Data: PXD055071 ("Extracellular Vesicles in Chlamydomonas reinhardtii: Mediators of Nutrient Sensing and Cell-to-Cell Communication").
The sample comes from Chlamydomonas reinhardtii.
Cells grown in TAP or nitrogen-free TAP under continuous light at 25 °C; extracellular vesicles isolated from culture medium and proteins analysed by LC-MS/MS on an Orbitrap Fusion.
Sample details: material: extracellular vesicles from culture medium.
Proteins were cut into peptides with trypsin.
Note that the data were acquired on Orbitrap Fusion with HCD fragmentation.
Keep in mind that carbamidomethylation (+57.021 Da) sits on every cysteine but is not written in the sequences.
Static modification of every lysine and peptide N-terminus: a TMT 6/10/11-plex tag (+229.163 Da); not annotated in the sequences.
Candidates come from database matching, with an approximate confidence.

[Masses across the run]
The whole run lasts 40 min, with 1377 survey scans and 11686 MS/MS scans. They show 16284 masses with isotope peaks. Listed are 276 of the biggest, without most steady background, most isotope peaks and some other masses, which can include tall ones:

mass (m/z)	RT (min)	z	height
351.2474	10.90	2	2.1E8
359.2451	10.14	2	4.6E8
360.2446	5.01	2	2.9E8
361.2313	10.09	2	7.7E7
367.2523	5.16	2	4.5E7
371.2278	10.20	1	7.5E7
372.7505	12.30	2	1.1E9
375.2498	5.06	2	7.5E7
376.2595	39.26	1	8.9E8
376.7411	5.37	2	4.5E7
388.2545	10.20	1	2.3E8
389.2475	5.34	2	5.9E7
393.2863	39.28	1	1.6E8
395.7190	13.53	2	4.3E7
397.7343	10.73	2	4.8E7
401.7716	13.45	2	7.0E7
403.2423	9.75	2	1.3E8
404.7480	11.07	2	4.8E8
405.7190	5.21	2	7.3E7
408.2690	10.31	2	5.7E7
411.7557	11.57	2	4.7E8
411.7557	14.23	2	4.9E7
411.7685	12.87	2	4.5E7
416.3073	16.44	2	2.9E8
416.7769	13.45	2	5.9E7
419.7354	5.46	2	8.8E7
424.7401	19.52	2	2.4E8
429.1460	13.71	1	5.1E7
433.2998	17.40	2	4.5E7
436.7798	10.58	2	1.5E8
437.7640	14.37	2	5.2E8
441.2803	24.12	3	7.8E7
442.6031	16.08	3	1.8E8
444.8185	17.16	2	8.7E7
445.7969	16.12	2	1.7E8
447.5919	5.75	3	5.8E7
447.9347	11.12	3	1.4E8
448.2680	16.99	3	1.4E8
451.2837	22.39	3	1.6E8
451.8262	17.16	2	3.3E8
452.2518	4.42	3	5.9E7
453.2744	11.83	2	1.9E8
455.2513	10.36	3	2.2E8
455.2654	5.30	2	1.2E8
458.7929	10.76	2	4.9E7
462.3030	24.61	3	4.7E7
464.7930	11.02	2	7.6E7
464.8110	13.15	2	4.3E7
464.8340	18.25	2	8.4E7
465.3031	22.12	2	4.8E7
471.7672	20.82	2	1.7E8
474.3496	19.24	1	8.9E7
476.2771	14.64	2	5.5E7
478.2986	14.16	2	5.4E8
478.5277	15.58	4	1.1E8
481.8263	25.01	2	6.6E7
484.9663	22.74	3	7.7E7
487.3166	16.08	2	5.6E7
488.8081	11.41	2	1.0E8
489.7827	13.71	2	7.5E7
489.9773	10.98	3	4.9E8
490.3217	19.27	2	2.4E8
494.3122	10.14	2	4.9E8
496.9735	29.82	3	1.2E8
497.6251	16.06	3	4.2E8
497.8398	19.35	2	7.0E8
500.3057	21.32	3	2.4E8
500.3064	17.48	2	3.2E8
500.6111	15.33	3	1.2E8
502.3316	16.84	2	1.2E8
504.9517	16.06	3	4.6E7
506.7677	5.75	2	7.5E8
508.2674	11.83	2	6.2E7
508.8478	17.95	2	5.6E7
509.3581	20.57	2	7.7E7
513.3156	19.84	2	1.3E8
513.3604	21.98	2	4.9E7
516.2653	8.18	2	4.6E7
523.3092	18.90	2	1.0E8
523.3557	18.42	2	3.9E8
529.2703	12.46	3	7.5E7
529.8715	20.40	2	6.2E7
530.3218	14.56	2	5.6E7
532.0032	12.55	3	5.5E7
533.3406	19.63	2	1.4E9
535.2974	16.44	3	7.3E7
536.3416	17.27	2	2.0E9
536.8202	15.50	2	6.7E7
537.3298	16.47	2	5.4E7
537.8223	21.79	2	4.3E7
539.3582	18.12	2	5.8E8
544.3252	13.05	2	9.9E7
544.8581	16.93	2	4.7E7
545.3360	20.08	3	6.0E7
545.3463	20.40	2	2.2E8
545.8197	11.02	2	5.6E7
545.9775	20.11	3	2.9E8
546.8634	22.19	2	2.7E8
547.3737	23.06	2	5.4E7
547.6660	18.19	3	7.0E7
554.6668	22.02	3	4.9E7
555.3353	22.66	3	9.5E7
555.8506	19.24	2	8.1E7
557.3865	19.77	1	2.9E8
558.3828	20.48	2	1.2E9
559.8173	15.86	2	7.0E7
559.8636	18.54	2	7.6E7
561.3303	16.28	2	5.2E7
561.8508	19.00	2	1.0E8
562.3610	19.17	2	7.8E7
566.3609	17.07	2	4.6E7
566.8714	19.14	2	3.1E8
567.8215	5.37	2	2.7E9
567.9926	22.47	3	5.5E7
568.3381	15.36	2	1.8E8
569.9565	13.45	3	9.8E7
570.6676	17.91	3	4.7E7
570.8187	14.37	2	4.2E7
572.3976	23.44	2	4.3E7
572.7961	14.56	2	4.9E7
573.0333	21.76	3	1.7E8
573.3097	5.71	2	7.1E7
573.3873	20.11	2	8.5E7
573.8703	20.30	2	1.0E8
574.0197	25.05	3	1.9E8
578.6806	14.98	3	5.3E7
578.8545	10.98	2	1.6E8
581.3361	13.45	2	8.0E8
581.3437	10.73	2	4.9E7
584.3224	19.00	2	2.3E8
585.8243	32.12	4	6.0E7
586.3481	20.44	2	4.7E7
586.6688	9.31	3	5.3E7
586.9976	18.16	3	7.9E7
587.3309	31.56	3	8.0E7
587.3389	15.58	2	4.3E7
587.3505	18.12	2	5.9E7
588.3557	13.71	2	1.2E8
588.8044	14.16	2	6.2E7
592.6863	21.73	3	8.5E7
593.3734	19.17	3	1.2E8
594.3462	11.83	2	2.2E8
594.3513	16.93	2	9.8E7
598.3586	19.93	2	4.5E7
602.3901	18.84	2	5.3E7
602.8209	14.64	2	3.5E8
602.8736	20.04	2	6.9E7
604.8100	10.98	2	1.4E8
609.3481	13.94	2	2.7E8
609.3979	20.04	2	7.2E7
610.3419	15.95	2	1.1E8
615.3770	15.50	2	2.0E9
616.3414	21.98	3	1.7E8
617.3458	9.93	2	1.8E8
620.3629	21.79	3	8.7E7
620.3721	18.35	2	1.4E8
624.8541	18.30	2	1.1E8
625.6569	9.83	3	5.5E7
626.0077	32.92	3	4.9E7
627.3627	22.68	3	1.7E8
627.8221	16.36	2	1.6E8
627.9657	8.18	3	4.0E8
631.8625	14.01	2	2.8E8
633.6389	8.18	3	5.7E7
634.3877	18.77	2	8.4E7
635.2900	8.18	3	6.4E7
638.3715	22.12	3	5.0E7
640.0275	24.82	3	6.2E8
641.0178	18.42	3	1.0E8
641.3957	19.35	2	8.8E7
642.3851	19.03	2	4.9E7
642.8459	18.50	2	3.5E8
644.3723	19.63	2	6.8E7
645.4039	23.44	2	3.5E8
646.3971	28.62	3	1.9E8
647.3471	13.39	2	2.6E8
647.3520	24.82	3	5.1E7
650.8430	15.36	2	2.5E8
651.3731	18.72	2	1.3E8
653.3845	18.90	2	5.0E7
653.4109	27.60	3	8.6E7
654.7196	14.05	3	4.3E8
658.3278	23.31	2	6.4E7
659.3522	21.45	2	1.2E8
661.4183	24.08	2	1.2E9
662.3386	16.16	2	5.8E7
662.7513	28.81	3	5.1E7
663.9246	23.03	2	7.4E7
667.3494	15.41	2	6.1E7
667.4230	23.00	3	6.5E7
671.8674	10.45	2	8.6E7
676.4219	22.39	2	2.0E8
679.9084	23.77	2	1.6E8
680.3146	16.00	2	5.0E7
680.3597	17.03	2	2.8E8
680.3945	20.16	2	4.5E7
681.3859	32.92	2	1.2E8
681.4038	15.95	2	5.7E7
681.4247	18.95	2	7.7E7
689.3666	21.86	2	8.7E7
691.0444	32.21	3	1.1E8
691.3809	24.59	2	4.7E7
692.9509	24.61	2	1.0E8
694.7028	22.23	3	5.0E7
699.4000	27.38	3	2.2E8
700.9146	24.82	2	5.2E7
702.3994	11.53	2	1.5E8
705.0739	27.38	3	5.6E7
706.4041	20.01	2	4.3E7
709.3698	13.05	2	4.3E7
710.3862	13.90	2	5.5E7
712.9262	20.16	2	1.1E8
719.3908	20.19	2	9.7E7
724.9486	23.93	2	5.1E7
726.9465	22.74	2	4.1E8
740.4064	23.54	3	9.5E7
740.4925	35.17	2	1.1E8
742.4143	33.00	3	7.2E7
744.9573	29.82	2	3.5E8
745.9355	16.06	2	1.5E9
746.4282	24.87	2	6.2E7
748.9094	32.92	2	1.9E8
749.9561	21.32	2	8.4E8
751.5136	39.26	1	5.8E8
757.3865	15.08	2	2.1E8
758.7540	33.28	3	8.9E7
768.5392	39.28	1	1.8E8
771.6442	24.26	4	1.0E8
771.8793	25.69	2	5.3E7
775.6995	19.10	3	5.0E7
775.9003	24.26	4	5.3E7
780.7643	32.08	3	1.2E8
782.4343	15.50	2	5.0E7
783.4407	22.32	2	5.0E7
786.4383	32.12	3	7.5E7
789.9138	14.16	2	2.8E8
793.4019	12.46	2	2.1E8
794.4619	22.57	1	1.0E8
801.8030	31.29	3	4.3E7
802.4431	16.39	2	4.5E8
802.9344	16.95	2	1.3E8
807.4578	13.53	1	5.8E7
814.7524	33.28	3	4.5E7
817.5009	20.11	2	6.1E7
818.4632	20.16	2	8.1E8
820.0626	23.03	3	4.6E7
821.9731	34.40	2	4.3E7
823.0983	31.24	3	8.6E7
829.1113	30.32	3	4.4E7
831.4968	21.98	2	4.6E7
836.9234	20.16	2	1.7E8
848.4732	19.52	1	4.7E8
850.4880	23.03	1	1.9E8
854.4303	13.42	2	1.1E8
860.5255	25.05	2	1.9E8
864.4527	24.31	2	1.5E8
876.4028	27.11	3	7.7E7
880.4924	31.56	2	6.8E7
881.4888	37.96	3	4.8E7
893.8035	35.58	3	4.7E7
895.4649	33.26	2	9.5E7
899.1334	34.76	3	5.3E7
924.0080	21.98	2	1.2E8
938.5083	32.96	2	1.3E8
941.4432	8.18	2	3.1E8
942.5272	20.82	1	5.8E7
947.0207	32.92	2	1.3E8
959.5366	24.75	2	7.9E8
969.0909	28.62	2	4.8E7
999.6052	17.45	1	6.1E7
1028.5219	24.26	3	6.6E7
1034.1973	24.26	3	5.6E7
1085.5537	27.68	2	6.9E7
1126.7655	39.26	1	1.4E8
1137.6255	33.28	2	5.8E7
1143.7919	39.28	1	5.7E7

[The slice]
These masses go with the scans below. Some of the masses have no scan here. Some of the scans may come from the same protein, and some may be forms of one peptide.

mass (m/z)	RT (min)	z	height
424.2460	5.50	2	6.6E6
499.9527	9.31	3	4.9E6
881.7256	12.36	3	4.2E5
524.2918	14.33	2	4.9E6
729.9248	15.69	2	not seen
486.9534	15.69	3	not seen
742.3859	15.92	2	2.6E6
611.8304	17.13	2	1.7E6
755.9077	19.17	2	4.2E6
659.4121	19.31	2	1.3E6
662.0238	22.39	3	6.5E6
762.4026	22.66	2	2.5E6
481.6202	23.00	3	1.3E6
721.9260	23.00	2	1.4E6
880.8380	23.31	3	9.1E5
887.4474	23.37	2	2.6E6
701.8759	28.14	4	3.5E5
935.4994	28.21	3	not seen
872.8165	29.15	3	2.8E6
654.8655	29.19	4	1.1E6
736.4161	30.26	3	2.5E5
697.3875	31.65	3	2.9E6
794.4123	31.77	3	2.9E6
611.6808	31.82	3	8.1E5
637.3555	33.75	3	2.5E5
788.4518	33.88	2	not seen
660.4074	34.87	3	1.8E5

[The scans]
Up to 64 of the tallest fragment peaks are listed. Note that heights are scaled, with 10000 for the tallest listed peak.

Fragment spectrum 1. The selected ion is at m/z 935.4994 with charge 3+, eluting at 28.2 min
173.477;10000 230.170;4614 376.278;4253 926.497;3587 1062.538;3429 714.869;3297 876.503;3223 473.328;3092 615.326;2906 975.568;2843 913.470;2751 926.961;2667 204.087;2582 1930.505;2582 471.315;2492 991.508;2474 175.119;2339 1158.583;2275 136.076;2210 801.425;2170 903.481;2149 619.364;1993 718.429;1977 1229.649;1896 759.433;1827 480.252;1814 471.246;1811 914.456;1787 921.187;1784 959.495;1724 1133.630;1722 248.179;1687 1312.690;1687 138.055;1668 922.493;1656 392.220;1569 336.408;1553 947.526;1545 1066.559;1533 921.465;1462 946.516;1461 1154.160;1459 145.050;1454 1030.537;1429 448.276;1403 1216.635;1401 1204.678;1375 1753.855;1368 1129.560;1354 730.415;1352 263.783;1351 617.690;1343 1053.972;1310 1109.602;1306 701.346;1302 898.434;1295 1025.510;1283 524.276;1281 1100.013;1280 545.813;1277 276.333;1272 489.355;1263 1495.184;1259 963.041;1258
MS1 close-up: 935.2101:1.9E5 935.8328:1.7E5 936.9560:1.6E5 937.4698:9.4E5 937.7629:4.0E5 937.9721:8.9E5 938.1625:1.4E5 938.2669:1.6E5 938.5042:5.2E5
Peak labels: y1 +K 376.28, y3 +QD 619.36, y4 +V 718.43, y6 +SA 876.50, y7 +V 975.57, y9 +SA 1133.63, y10 +A 1204.68, b7 801.43, b9 +SA 959.50, b10 +A 1030.54, b11 +Q 1158.58, b12 +A 1229.65, whole tag 230.17
Suggested sequence: AAESAAASAAQAQATAASAVSAVQDK
Confidence: 0.90

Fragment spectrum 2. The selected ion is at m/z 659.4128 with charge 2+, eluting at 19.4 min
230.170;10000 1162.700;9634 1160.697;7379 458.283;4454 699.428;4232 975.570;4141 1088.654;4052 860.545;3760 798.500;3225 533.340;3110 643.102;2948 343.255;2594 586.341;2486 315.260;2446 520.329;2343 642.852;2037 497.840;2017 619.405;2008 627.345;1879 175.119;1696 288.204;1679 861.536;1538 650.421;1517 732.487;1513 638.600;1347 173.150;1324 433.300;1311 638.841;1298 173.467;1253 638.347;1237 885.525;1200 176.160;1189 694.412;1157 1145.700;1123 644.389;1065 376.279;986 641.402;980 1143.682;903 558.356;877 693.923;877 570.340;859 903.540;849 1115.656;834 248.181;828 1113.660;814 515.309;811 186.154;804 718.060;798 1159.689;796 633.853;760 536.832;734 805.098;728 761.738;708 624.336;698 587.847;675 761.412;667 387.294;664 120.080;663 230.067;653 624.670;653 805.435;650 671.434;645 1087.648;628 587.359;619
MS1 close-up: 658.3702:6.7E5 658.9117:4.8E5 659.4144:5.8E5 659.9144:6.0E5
Peak labels: y1 +K 376.28, y2 +G 433.30, y3 +S 520.33, y4 +V 619.41, y7 +GLA 860.55, y8 +D 975.57, b1 +L 343.26, b2 +D 458.28, b3 +G 515.31, b5 +LA 699.43, b6 +V 798.50, b7 +S 885.53, a1 315.26, a5 671.43, precursor-H2O^2 650.42, whole tag 230.17
Suggested sequence: LDGLAVSGK
Confidence: 0.70
Runners-up: LDGALVSGK [0.30]
Two adjacent residues could be the other way round.

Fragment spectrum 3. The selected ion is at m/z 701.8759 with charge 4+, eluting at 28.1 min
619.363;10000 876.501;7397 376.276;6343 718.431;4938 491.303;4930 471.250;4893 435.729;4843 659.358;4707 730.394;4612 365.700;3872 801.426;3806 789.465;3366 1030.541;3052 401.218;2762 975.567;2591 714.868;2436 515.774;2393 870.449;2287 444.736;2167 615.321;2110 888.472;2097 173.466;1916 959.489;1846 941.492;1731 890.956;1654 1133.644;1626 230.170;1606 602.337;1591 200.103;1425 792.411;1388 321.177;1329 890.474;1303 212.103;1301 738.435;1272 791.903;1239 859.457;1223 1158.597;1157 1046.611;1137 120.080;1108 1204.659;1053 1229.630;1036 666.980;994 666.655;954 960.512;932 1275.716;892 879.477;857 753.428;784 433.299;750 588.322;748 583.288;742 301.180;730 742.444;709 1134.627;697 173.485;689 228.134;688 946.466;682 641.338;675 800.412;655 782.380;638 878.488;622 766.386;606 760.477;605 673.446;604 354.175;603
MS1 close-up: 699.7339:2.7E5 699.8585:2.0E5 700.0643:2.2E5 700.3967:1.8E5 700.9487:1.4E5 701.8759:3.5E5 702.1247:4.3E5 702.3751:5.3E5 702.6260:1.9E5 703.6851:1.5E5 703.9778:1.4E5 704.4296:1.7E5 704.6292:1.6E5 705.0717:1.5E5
Same neutral mass as scan 1, in a different charge state and at about the same time. Shared peaks include that scan's b12, y1, y3, y4, y6, y7, y9 and y10.
Peak labels: y1 +K 376.28, y2 +D 491.30, y3 +Q 619.36, y4 +V 718.43, y5 +A 789.47, y6 +S 876.50, y7 +V 975.57, y8 +A 1046.61, y9 +S 1133.64, y10 +A 1204.66, y11 +A 1275.72, b4 588.32, b5 +A 659.36, b6 +A 730.39, b7 +A 801.43, b8 +S 888.47, b9 +A 959.49, b10 +A 1030.54, b11 +Q 1158.60, b12 +A 1229.63, y3-NH3 602.34, y3-H2O^2 301.18, y16-NH3^2 879.48, b5-H2O 641.34, b8-H2O 870.45, b9-H2O 941.49, int. AQ 200.10, int. VQ 228.13, whole tag 230.17
Suggested sequence: AAESAAASAAQAQATAASAVSAVQDK
Confidence: 0.99

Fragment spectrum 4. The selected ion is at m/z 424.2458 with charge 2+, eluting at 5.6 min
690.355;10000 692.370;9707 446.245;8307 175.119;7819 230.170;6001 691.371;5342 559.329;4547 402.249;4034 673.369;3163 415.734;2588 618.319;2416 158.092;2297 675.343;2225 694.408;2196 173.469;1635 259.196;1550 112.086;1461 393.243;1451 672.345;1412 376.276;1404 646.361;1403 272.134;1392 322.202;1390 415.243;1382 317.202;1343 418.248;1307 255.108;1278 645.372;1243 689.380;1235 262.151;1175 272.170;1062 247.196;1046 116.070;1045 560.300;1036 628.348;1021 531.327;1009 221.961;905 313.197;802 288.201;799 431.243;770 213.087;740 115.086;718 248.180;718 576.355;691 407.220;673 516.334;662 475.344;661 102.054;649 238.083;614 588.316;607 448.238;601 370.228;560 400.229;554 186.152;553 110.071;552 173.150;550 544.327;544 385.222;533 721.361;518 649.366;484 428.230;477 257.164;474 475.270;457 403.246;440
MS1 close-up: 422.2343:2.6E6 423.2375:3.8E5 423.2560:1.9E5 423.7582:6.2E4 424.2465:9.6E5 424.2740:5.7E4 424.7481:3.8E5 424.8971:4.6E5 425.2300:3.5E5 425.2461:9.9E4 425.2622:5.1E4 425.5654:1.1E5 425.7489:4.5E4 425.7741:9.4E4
Peak labels: none
Suggested sequence: none found

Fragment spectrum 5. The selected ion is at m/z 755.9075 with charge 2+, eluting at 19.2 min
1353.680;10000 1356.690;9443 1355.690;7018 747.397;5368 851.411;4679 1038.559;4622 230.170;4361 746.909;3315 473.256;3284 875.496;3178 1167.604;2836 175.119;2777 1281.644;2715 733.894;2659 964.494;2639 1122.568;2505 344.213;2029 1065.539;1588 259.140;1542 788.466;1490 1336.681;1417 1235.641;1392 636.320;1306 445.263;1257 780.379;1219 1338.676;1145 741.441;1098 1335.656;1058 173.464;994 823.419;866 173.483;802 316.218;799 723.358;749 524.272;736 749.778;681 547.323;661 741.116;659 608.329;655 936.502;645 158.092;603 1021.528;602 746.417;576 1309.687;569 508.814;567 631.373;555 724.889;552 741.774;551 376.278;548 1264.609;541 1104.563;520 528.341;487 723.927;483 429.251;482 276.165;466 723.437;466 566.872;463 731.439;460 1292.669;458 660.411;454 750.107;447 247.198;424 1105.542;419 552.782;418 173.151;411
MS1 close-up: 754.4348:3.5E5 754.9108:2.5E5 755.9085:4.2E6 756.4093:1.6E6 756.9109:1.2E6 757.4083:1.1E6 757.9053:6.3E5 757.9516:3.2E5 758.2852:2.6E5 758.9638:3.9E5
Peak labels: y1 +R 175.12, y2 +T 276.17, y5 +TGL 547.32, y6 +L 660.41, y7 +A 731.44, y8 +G 788.47, y9 +S 875.50, y10 +Y 1038.56, y11 +E 1167.60, b1 +N 344.21, b2 +E 473.26, b3 +Y 636.32, b4 +S 723.36, b5 +G 780.38, b6 +A 851.41, b7 +L 964.49, b8 +T 1065.54, b9 +G 1122.57, b10 +L 1235.64, b11 +T 1336.68, y1-NH3 158.09, y2-NH3 259.14, y4-NH3 429.25, y10-NH3 1021.53, b9-H2O 1104.56, b9-NH3 1105.54, a1 316.22, a2 445.26, a3 608.33, a6 823.42, a7 936.50, precursor-H2O^2 746.91, precursor-NH3^2 747.40, whole tag 230.17
Suggested sequence: NEYSGALTGLTR
Confidence: 0.99

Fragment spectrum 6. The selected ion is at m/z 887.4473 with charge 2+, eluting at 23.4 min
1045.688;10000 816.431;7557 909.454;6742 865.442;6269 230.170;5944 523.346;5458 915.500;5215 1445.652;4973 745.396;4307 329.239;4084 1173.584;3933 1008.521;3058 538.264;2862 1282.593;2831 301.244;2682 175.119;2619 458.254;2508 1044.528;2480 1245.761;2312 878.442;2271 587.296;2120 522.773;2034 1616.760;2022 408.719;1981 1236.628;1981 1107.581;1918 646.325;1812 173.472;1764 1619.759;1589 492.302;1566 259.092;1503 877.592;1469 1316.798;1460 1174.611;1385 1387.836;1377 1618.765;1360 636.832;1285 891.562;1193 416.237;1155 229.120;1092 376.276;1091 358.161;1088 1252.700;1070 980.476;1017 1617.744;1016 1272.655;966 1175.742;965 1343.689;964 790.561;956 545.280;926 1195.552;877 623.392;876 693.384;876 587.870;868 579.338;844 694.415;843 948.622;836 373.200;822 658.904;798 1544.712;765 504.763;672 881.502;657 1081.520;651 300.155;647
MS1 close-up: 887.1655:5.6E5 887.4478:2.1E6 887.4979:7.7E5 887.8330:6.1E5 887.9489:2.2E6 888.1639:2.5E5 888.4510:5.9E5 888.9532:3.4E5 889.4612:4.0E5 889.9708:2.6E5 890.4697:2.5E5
Peak labels: y1 +R 175.12, y4 +SFE 538.26, y7 +VVE 865.44, y8 +D 980.48, y9 +T 1081.52, y10 +N 1195.55, y11 +S 1282.59, y12 +Y 1445.65, b1 +V 329.24, b2 +Y 492.30, b3 +S 579.34, b4 +N 693.38, b6 +TD 909.45, b7 +V 1008.52, b8 +V 1107.58, b9 +E 1236.63, a1 301.24, precursor-H2O^2 878.44, whole tag 230.17
Suggested sequence: VYSNTDVVESFER
Confidence: 0.99

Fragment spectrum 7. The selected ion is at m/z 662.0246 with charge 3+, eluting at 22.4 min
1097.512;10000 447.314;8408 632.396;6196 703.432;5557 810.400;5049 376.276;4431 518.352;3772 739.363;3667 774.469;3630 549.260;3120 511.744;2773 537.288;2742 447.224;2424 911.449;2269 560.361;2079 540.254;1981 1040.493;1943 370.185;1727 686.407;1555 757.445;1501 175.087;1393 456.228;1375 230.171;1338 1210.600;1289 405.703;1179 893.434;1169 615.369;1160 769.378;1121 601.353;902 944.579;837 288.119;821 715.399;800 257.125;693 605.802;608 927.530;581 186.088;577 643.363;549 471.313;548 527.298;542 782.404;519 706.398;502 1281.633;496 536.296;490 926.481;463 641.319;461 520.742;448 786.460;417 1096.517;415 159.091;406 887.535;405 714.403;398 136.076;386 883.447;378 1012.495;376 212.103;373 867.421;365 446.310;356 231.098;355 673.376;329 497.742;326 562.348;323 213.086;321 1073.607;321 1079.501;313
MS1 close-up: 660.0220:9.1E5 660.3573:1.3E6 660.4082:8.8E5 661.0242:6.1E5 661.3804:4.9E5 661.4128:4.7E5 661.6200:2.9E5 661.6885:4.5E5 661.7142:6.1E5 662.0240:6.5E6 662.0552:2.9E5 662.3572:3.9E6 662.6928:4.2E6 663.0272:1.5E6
Peak labels: y1 +K 376.28, y2 +A 447.31, y3 +A 518.35, y4 +N 632.40, y5 +A 703.43, y6 +A 774.47, y8 +GL 944.58, b3 +GSY 537.29, b4 +W[+15.9949] 739.36, b5 +A 810.40, b6 +T 911.45, b7 +E 1040.49, b8 +G 1097.51, b9 +L 1210.60, b10 +A 1281.63, y4-NH3 615.37, y5-NH3 686.41, y6-NH3 757.45, b6-H2O 893.43, b8-H2O 1079.50, a5 782.40, a6 883.45, a7 1012.50, int. AN 186.09, int. TE-H2O 213.09, int. TE 231.10, int. AAN 257.13, int. TEG 288.12, Imm-Y 136.08, Imm-W 159.09, whole tag 230.17
Suggested sequence: GSYW[+15.9949]ATEGLAANAAK
Confidence: 0.90

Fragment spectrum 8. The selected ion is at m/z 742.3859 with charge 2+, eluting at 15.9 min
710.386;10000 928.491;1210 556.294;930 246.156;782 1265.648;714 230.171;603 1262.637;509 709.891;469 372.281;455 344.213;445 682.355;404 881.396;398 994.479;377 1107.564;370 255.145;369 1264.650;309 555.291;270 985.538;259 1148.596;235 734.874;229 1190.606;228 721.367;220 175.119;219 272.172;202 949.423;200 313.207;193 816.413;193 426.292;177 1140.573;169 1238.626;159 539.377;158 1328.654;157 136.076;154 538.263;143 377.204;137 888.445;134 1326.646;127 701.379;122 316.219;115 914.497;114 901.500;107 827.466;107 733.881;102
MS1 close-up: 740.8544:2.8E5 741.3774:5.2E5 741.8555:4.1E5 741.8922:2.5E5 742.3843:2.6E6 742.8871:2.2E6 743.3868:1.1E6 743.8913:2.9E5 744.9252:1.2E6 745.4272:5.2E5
Peak labels: y1 +R 175.12, y2 +P 272.17, y7 721.37, y8 +C 881.40, y9 +I 994.48, y10 +I 1107.56, b1 +M[+15.9949] 377.20, y2-NH3 255.15, b2-CH4SO 426.29, b3-CH4SO 539.38, b6-CH4SO 827.47, b7-CH4SO 914.50, b8-CH4SO 985.54, b9-CH4SO 1148.60, precursor-CH4SO^2 710.39, Imm-Y 136.08, whole tag 230.17
Suggested sequence: M[+15.9949]IICGASAYPR
Confidence: 0.90
Further peaks fit a co-eluting peptide: NPDPYLPPDAR, 2+, precursor 742.39. Ions: y2 246.16, y5 555.29, b3 556.29, b5 816.41, y8 928.49, y10 1140.57, b9 1238.63

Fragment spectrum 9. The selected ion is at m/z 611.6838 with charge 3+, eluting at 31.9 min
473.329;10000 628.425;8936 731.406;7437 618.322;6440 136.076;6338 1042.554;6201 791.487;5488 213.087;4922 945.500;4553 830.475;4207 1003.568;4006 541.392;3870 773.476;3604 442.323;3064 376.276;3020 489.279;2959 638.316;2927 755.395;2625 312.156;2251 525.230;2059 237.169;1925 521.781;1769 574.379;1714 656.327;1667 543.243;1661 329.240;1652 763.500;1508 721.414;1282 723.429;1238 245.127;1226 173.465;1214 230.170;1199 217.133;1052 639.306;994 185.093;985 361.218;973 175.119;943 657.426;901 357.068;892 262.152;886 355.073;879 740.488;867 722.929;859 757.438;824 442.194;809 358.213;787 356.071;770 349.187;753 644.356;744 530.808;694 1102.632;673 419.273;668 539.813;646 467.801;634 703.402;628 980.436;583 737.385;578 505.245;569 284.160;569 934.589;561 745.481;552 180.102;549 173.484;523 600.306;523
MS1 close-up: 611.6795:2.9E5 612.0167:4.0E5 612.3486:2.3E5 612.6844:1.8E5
Peak labels: y1 +R 175.12, y2 +S 262.15, y3 +V 361.22, y4 +Q 489.28, y5 +E 618.32, y6 +L 731.41, y7 +V 830.48, y8 +D 945.50, y9 +P 1042.55, y9^2 521.78, b1 +V 329.24, b2 +I 442.32, b3 +V 541.39, b4 +S 628.43, b5 +Y 791.49, b7 +PD 1003.57, b8 +V 1102.63, y2-NH3 245.13, y5-H2O 600.31, y11-NH3^2 638.32, b5-H2O 773.48, int. PD-CO 185.09, int. PD 213.09, int. PDV 312.16, Imm-Y 136.08, whole tag 230.17
Suggested sequence: VIVSYPDVLEQVSR
Confidence: 0.99

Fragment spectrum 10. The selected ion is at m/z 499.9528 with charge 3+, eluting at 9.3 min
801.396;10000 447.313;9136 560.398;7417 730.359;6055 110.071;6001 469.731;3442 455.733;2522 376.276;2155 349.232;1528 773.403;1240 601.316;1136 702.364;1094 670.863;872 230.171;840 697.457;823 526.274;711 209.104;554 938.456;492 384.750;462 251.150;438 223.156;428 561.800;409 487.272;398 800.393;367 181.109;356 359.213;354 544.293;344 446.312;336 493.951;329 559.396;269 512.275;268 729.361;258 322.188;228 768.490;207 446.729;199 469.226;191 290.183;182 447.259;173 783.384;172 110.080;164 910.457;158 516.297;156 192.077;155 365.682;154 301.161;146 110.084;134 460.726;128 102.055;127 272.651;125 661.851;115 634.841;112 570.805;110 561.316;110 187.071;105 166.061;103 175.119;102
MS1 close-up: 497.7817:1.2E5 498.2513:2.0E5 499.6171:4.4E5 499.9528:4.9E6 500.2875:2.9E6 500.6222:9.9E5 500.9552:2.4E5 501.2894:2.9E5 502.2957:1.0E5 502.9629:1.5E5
Peak labels: y1 +K 376.28, y2 +A 447.31, y3 +L 560.40, y4 +H 697.46, y4^2 349.23, y5 +A 768.49, y5^2 384.75, b1 +E 359.21, b2 +Q 487.27, b3 +G 544.29, b4 +G 601.32, b5 +E 730.36, b6 +A 801.40, b7 +H 938.46, b7^2 469.73, b8^2 +L 526.27, y9-H2O^2 561.32, b6-H2O 783.38, b7-H2O^2 460.73, a3 516.30, a5 702.36, a6 773.40, a7 910.46, precursor-H2O^3 493.95, int. AH-CO 181.11, int. GE 187.07, int. AH 209.10, int. HL-CO 223.16, int. HL 251.15, int. AHL 322.19, Imm-E 102.06, Imm-H 110.07, whole tag 230.17
Suggested sequence: EQGGEAHLAK
Confidence: 0.99

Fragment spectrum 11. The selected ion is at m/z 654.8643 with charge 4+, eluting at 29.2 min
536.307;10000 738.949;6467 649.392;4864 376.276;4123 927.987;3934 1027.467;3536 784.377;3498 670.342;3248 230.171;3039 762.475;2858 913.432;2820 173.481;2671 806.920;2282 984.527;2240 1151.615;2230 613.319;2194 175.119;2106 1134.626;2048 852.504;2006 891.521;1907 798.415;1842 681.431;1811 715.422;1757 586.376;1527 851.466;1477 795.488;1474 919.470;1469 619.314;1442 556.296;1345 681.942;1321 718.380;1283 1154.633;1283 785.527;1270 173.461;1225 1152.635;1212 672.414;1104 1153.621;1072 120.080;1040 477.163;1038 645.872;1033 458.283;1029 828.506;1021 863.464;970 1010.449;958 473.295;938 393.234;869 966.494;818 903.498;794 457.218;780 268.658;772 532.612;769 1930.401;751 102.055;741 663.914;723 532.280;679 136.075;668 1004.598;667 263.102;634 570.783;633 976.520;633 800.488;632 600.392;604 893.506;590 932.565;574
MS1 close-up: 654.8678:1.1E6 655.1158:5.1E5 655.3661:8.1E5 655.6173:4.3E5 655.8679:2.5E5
Peak labels: y1 +K 376.28, y2 +C 536.31, y2^2 268.66, y3 +L 649.39, y4 +L 762.48, y5 +E 891.52, y6 +I 1004.60, y7^2 +K 681.43, y8^2 +D 738.95, y9^2 +I 795.49, y10^2 +N 852.50, b1 +Y 393.23, b2 +Y 556.30, b3 +G 613.32, b4 +G 670.34, b5 +N 784.38, b6 +E 913.43, b7 +N 1027.47, b10^2 +IDK 806.92, b11^2 +I 863.46, b12^2 +E 927.99, b13^2 +L 984.53, b7-NH3 1010.45, b10-NH3^2 798.42, b12-NH3^2 919.47, int. DK 473.30, int. IDK 586.38, int. KIE 600.39, int. DKIE 715.42, Imm-E 102.06, Imm-Y 136.08, whole tag 230.17
Suggested sequence: YYGGNENIDKIELLCK
Confidence: 0.99
Further peaks fit a co-eluting peptide: LDTIIFSDR, 2+, precursor 654.87. Ions: y1 175.12, b2 458.28, b4 672.41, y7 851.47, b6 932.57, y8 966.49, b8 1134.63

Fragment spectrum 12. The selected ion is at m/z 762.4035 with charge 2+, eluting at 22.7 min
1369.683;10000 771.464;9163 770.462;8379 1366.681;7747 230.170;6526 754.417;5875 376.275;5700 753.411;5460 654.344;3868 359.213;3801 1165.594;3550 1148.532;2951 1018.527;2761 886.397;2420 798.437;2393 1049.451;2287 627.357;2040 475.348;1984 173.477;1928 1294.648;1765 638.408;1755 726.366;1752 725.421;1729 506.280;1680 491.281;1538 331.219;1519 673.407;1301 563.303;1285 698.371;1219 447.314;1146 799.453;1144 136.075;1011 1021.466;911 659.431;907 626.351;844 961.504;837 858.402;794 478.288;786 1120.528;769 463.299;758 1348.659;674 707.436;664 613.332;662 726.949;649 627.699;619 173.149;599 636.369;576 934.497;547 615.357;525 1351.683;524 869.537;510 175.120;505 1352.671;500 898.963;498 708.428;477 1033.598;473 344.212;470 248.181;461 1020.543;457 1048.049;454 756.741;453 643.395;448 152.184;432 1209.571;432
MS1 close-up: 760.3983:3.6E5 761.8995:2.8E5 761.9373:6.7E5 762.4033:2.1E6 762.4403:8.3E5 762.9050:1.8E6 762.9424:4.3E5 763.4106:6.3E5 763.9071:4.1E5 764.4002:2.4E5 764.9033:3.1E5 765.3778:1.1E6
Peak labels: y1 +K 376.28, y2 +V 475.35, y3 +Y 638.41, y4 +C 798.44, y5 +Y 961.50, y6 +G 1018.53, y7 +F 1165.59, b1 +E 359.21, b2 +F 506.28, b3 +G 563.30, b4 +Y 726.37, b5 +C 886.40, b6 +Y 1049.45, b7 +V 1148.53, a1 331.22, a2 478.29, a4 698.37, a5 858.40, a6 1021.47, a7 1120.53, Imm-Y 136.08, whole tag 230.17
Suggested sequence: EFGYCYVK
Confidence: 0.99
Further peaks fit a co-eluting peptide: GGFYVPPEAK, 2+, precursor 761.94. Ions: b2 344.21, y2 447.31, b3 491.28, b4 654.34, y4 673.41, b5 753.41, y5 770.46

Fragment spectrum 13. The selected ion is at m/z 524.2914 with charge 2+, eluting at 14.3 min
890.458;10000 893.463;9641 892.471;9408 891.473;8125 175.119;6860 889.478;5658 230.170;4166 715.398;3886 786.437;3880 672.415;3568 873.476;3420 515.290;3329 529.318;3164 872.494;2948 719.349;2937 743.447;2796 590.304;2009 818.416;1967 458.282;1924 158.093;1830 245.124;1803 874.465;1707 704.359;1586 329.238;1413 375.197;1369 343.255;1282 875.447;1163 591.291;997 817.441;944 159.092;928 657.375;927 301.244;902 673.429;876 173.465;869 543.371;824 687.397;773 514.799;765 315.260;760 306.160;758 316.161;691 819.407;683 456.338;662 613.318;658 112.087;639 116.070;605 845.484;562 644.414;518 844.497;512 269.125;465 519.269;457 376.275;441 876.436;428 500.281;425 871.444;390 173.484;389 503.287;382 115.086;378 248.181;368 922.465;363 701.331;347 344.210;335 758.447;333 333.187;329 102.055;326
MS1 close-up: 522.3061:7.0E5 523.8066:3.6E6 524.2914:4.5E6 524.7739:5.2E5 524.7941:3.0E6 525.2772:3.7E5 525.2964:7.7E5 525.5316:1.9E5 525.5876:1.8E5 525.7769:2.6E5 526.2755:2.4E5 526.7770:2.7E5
Peak labels: y1 +R 175.12, y3 +AS 333.19, y4 +W 519.27, y5 +A 590.30, y6 +E 719.35, b1 +V 329.24, b2 +E 458.28, b3 +A 529.32, b4 +W 715.40, b5 +A 786.44, b6 +S 873.48, y1-NH3 158.09, y2-NH3 245.12, y3-NH3 316.16, y6-H2O 701.33, a1 301.24, precursor-H2O^2 515.29, Imm-E 102.06, Imm-R-NH3 112.09, Imm-W 159.09, whole tag 230.17
Suggested sequence: VEAWASR
Confidence: 0.99

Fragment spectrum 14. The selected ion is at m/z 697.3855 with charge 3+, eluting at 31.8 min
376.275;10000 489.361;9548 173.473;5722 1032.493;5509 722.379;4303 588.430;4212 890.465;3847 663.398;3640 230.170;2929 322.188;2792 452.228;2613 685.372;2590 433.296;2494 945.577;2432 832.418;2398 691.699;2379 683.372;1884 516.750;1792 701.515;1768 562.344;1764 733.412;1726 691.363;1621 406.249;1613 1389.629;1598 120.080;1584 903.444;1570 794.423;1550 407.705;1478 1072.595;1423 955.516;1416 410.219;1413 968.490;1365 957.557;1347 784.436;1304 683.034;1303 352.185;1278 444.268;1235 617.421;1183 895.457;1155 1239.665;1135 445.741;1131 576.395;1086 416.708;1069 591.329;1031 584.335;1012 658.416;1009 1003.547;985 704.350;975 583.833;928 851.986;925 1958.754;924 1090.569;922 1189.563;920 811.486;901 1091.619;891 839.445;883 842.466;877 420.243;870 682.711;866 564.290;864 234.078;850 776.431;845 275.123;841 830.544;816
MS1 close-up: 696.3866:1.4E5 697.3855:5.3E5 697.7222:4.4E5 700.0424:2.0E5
Peak labels: y1 +K 376.28, y2 +L 489.36, y3 +V 588.43, y4 +L 701.52, y6 +ED 945.58, b4 704.35, b5 +Q 832.42, b6 +A 903.44, b7 +E 1032.49, b10 +IED 1389.63, b6-CH4SO 839.45, b7-CH4SO 968.49, whole tag 230.17
Suggested sequence: EPM[+15.9949]TQAEIEDLVLK
Confidence: 0.99

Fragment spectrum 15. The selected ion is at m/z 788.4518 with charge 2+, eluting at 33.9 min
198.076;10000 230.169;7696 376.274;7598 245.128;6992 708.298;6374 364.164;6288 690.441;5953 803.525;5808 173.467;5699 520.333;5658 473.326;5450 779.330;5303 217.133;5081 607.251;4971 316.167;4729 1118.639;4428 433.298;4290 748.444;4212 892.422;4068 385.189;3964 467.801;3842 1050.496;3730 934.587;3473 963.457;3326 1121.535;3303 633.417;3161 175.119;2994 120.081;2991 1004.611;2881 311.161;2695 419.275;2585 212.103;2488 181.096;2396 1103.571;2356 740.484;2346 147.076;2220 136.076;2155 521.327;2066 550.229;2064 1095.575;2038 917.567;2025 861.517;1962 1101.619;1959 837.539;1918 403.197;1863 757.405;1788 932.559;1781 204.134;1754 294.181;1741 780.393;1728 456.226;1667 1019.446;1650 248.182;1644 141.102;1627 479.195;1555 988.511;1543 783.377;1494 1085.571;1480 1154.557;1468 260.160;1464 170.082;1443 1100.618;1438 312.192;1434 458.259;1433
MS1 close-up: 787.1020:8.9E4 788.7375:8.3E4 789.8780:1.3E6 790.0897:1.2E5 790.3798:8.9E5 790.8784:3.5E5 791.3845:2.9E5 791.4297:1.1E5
Peak labels: none
Suggested sequence: none found

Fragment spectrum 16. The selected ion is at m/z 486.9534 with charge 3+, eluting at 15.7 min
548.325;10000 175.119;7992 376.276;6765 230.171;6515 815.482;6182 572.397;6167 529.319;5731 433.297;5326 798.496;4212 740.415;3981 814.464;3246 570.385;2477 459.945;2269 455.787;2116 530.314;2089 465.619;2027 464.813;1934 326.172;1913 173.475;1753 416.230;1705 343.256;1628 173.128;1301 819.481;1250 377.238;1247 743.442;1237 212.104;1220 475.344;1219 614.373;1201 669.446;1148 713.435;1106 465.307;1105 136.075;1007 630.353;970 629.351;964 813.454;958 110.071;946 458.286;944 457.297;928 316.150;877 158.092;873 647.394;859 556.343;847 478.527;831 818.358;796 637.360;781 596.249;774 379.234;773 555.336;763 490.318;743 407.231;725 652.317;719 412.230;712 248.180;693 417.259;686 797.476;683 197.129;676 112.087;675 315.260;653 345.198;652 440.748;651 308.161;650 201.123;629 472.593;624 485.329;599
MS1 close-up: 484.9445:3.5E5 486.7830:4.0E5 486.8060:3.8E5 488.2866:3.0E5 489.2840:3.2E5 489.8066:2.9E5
Peak labels: y1 +K 376.28, y2 +V 475.34, y3 +P 572.40, b1 +D 345.20, b3 +AL 529.32, b5 +PN 740.42, precursor-CH4SO^3 465.62, whole tag 230.17
Suggested sequence: DALPNM[+15.9949]PVK
Confidence: 0.99

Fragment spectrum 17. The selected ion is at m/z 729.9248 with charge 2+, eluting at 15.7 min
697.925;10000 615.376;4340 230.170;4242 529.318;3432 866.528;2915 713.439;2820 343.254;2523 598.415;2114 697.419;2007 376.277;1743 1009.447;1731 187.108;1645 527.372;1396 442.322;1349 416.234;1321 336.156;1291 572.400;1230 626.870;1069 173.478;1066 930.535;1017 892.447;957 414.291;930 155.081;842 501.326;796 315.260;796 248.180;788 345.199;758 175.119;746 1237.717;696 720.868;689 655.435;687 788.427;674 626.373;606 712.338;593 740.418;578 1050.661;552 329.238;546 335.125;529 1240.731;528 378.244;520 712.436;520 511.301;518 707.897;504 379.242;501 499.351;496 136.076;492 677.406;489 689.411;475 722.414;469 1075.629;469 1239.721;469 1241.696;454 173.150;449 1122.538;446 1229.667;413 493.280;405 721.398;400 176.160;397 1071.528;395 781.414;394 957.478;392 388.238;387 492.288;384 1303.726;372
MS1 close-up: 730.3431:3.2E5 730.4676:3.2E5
Same neutral mass as scan 16, at another charge and at about the same time. Recurring here: scan 16's b1, b3, b5, y1 and y3.
Peak labels: y1 +K 376.28, y3 +PV 572.40, y6 +PNM[+15.9949] 930.54, b1 +D 345.20, b2 +A 416.23, b3 +L 529.32, b4 +P 626.37, b5 +N 740.42, y4-CH4SO 655.44, y6-CH4SO 866.53, y8-CH4SO 1050.66, b5-H2O 722.41, a2 388.24, a3 501.33, precursor-CH4SO^2 697.93, whole tag 230.17
Suggested sequence: DALPNM[+15.9949]PVK
Confidence: 0.99

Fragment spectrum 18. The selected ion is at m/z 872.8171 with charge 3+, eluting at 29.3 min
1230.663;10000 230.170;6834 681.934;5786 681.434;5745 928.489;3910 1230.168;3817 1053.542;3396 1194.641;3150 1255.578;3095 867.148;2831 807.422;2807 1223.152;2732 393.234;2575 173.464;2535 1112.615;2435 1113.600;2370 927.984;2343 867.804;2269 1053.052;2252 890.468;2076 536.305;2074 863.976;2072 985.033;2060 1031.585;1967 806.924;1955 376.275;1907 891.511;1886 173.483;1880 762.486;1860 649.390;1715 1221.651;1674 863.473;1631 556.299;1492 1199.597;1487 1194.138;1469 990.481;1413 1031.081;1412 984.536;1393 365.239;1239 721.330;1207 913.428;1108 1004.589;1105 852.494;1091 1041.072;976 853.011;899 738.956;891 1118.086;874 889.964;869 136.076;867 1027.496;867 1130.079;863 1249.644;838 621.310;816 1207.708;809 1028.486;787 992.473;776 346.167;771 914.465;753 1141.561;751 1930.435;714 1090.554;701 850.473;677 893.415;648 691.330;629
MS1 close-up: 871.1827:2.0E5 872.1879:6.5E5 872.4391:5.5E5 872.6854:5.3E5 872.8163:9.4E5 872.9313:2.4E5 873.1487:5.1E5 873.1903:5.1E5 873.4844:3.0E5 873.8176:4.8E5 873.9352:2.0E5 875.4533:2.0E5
Same neutral mass as scan 11, in a different charge state and at about the same time. Recurring here: scan 11's y2, y3, y4, y5, y6, y7^2, y8^2 and y10^2.
Peak labels: y1 +K 376.28, y2 +C 536.31, y3 +L 649.39, y4 +L 762.49, y5 +E 891.51, y6 +I 1004.59, y7^2 +K 681.43, y8^2 +D 738.96, y10^2 +NI 852.49, y14^2 1031.08, y15^2 +Y 1112.62, b1 +Y 393.23, b2 +Y 556.30, b6 913.43, b9 +NID 1255.58, b10^2 +K 806.92, b11^2 +I 863.47, b12^2 +E 927.98, b13^2 +L 984.54, b14^2 +L 1041.07, a1 365.24, precursor-NH3^3 867.15, Imm-Y 136.08, whole tag 230.17, y7^2 isotope 681.93, b10^2 isotope 807.42, b11^2 isotope 863.98, b12^2 isotope 928.49, b13^2 isotope 985.03, y14^2 isotope 1031.59
Suggested sequence: YYGGNENIDKIELLCK
Confidence: 0.99

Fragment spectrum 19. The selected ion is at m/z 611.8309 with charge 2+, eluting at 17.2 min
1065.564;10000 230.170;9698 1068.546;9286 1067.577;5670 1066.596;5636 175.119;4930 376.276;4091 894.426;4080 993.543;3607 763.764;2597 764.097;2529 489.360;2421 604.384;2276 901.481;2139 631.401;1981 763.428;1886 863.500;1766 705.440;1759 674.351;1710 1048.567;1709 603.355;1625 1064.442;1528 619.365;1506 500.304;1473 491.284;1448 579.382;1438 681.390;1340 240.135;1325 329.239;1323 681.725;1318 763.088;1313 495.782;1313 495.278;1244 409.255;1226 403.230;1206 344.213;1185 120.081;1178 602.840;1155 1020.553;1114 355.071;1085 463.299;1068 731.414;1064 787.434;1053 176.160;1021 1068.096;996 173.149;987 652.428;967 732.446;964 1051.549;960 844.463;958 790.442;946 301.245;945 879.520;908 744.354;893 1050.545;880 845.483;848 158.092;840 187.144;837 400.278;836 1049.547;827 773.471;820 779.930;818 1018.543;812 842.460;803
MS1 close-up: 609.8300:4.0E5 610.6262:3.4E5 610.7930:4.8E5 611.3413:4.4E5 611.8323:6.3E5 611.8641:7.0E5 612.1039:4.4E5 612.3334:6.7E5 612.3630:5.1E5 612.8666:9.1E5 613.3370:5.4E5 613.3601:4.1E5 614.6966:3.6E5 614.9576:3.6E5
Peak labels: y1 +R 175.12, y8 894.43, b1 +V 329.24, b2 +A 400.28, b4 +CN 674.35, b5 +L 787.43, b6 +G 844.46, b7 +G 901.48, y1-NH3 158.09, a1 301.25, Imm-F 120.08, whole tag 230.17
Suggested sequence: VACNLGGFR
Confidence: 0.99

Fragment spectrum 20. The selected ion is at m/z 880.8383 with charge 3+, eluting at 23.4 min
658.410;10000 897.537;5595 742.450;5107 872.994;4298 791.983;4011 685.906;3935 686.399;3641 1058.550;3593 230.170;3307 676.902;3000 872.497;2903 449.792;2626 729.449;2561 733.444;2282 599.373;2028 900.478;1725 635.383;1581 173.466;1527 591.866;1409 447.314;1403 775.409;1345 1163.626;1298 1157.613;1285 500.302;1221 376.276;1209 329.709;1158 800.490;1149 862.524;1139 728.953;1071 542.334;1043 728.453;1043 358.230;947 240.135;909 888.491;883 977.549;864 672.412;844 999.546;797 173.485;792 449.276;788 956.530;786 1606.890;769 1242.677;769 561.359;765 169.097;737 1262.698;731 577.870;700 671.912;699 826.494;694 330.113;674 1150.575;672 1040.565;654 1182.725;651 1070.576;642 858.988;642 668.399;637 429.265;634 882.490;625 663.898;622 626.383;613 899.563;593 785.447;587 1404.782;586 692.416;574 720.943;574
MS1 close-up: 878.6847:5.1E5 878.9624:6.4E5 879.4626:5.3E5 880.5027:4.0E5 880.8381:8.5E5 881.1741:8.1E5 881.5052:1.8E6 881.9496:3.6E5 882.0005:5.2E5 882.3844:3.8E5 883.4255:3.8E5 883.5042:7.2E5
Peak labels: none
Suggested sequence: unidentified

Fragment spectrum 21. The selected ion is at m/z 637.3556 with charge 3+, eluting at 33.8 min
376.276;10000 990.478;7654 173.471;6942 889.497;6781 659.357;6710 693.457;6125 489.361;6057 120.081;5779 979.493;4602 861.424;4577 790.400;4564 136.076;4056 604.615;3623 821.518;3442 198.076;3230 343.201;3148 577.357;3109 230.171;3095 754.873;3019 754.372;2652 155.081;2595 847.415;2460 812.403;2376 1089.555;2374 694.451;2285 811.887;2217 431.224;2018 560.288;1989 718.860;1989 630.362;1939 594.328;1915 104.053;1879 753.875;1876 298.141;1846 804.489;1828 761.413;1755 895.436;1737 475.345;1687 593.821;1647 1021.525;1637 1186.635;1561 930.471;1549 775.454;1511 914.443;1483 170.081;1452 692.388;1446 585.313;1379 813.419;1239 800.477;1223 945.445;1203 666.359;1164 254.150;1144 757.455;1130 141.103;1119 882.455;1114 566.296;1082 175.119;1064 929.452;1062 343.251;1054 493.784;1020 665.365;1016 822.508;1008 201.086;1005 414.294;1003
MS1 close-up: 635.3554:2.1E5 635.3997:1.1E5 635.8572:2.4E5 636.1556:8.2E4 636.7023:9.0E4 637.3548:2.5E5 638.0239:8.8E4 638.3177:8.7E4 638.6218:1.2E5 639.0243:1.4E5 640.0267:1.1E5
Peak labels: y1 +K 376.28, y2 +L 489.36, y4 +GF 693.46, y5 +Q 821.52, b3 +SDQ 560.29, b4 +V 659.36, b5 +M 790.40, b6 +A 861.42, b7 +E 990.48, b8 +V 1089.56, y5-NH3 804.49, Imm-M 104.05, Imm-F 120.08, whole tag 230.17
Suggested sequence: SDQVMAEVQGFLK
Confidence: 0.99

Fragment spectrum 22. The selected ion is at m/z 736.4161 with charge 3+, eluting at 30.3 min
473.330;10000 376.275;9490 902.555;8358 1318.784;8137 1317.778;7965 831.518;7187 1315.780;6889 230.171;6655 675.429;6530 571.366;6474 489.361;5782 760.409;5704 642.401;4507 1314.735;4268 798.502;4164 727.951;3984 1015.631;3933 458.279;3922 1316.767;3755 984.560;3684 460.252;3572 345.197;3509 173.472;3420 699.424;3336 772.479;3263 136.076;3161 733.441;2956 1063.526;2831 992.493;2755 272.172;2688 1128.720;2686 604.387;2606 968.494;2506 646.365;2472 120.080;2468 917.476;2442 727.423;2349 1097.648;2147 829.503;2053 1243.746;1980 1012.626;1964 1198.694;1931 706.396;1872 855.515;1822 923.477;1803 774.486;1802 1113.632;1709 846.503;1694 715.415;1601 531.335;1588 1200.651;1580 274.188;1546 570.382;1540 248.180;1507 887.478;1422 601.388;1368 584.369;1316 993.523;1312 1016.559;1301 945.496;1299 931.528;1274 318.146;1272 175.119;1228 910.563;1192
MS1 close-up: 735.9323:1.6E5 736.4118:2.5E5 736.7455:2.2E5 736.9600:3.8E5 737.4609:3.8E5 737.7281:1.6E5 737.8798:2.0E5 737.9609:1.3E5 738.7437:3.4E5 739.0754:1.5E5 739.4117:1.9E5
Peak labels: y1 +K 376.28, y2 +I 489.36, y3 +D 604.39, y4 +E 733.44, y5 +L 846.50, b3 +NLI 570.38, b6 +ATS 829.50, b10 1113.63, y4-H2O 715.42, b7-H2O 910.56, whole tag 230.17
Suggested sequence: NLIATSVGAGTM[+15.9949]LEDIK
Confidence: 0.85
Further peaks fit a co-eluting peptide: DLLAGVGELK, 2+, precursor 736.96. Ions: b2 458.28, b3 571.37, b4 642.40, y4 675.43, b5 699.42, y6 831.52, b7 855.52, y7 902.56, b8 984.56, y8 1015.63, b9 1097.65, y9 1128.72

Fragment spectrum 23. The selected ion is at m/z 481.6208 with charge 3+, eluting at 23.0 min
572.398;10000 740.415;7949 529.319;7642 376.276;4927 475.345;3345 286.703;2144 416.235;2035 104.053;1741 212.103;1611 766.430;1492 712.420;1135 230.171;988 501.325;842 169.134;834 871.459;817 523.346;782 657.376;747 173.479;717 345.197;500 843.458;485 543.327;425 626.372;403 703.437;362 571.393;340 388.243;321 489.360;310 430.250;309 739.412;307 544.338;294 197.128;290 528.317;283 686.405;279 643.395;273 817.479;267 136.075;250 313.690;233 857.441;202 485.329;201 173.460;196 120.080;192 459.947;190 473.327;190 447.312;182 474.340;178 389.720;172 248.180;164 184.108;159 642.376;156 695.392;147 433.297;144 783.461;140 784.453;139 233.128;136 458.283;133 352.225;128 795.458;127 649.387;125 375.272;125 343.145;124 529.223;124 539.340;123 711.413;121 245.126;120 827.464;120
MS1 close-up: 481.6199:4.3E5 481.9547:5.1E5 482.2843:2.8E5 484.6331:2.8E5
Against scan 17, this peptide measures about 15.99 Da lighter. Shared peaks include that scan's b1, b2, b3, b4, b5, y1 and y3.
Peak labels: y1 +K 376.28, y2 +V 475.35, y3 +P 572.40, y3^2 286.70, y4 +M 703.44, y4^2 352.23, y5 +N 817.48, b1 +D 345.20, b2 +A 416.24, b3 +L 529.32, b4 +P 626.37, b5 +N 740.42, b6 +M 871.46, y4-NH3 686.41, a2 388.24, a3 501.33, a5 712.42, a6 843.46, int. PV-CO 169.13, int. PN-CO 184.11, int. PV 197.13, int. PN 212.10, int. PNM 343.15, Imm-M 104.05, whole tag 230.17
Suggested sequence: DALPNMPVK
Confidence: 0.99

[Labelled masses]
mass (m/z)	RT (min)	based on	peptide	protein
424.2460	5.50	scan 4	not assigned	-
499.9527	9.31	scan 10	EQGGEAHLAK	Uridine 5'-monophosphate synthase (A0A2K3E7W9)
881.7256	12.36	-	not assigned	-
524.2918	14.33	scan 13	VEAWASR	Serine hydroxymethyltransferase (A0A2K3DQH9)
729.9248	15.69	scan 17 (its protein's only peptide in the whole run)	DALPNM[+15.9949]PVK	rpl14 (rests on one peptide)
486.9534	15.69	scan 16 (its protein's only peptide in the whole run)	DALPNM[+15.9949]PVK	rpl14 (rests on one peptide)
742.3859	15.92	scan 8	M[+15.9949]IICGASAYPR	Serine hydroxymethyltransferase (A0A2K3DQH9)
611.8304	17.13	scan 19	VACNLGGFR	SRCR domain-containing protein (A0A2K3D963)
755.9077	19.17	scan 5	NEYSGALTGLTR	threonine--tRNA ligase (A0A2K3DNH7)
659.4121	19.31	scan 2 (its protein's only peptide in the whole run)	LDGLAVSGK (uncertain)	Polycomb protein VEFS-Box domain-containing protein (A0A2K3DBK9), if the peptide is right (rests on one peptide)
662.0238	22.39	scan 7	GSYW[+15.9949]ATEGLAANAAK	Hydroxyproline-rich cell wall protein (A0A2K3CSG2)
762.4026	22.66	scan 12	EFGYCYVK	SRCR domain-containing protein (A0A2K3D963)
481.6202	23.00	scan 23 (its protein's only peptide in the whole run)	DALPNMPVK	rpl14 (rests on one peptide)
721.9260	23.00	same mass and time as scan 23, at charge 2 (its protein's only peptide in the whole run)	DALPNMPVK	rpl14 (rests on one peptide)
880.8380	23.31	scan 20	not assigned	-
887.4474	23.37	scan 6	VYSNTDVVESFER	Hydroxyproline-rich cell wall protein (A0A2K3CSG2)
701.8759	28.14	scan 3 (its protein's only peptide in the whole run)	AAESAAASAAQAQATAASAVSAVQDK	ADP-ribosylglycohydrolase (A0A2K3D8I0) (rests on one peptide)
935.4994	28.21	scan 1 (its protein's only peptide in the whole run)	AAESAAASAAQAQATAASAVSAVQDK	ADP-ribosylglycohydrolase (A0A2K3D8I0) (rests on one peptide)
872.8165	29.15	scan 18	YYGGNENIDKIELLCK	Serine hydroxymethyltransferase (A0A2K3DQH9)
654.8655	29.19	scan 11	YYGGNENIDKIELLCK	Serine hydroxymethyltransferase (A0A2K3DQH9)
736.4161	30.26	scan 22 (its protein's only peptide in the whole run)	NLIATSVGAGTM[+15.9949]LEDIK	Uncharacterized protein (A0A2K3DCV9) (rests on one peptide)
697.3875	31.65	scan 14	EPM[+15.9949]TQAEIEDLVLK	Uridine 5'-monophosphate synthase (A0A2K3E7W9)
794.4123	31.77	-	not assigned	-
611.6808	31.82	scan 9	VIVSYPDVLEQVSR	Uridine 5'-monophosphate synthase (A0A2K3E7W9)
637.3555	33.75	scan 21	SDQVMAEVQGFLK	threonine--tRNA ligase (A0A2K3DNH7)
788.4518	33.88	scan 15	not assigned	-
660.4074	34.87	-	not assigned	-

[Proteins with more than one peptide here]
- Scans 5 and 21: 2 peptides of threonine--tRNA ligase (CHLRE_06g273300v5, A0A2K3DNH7). These scans cover residues 406-417 and 432-444 of its 700 residues.
- Scans 6 and 7: 2 peptides of Hydroxyproline-rich cell wall protein (CHLRE_16g693500v5, A0A2K3CSG2). These scans cover residues 29-41 and 79-93 of its 421 residues.
- Scans 8, 11, 13 and 18: 3 peptides of Serine hydroxymethyltransferase (CHLRE_06g293950v5, A0A2K3DQH9). These scans cover residues 84-99, 199-209 and 468-474 of its 488 residues.
- Scans 9, 10 and 14: 3 peptides of Uridine 5'-monophosphate synthase (CHLRE_01g048950v5, A0A2K3E7W9). These scans cover residues 31-44, 72-85 and 184-193 of its 514 residues.
- Scans 12 and 19: 2 peptides of SRCR domain-containing protein (CHLRE_10g420850v5, A0A2K3D963). These scans cover residues 105-113 and 490-497 of its 511 residues.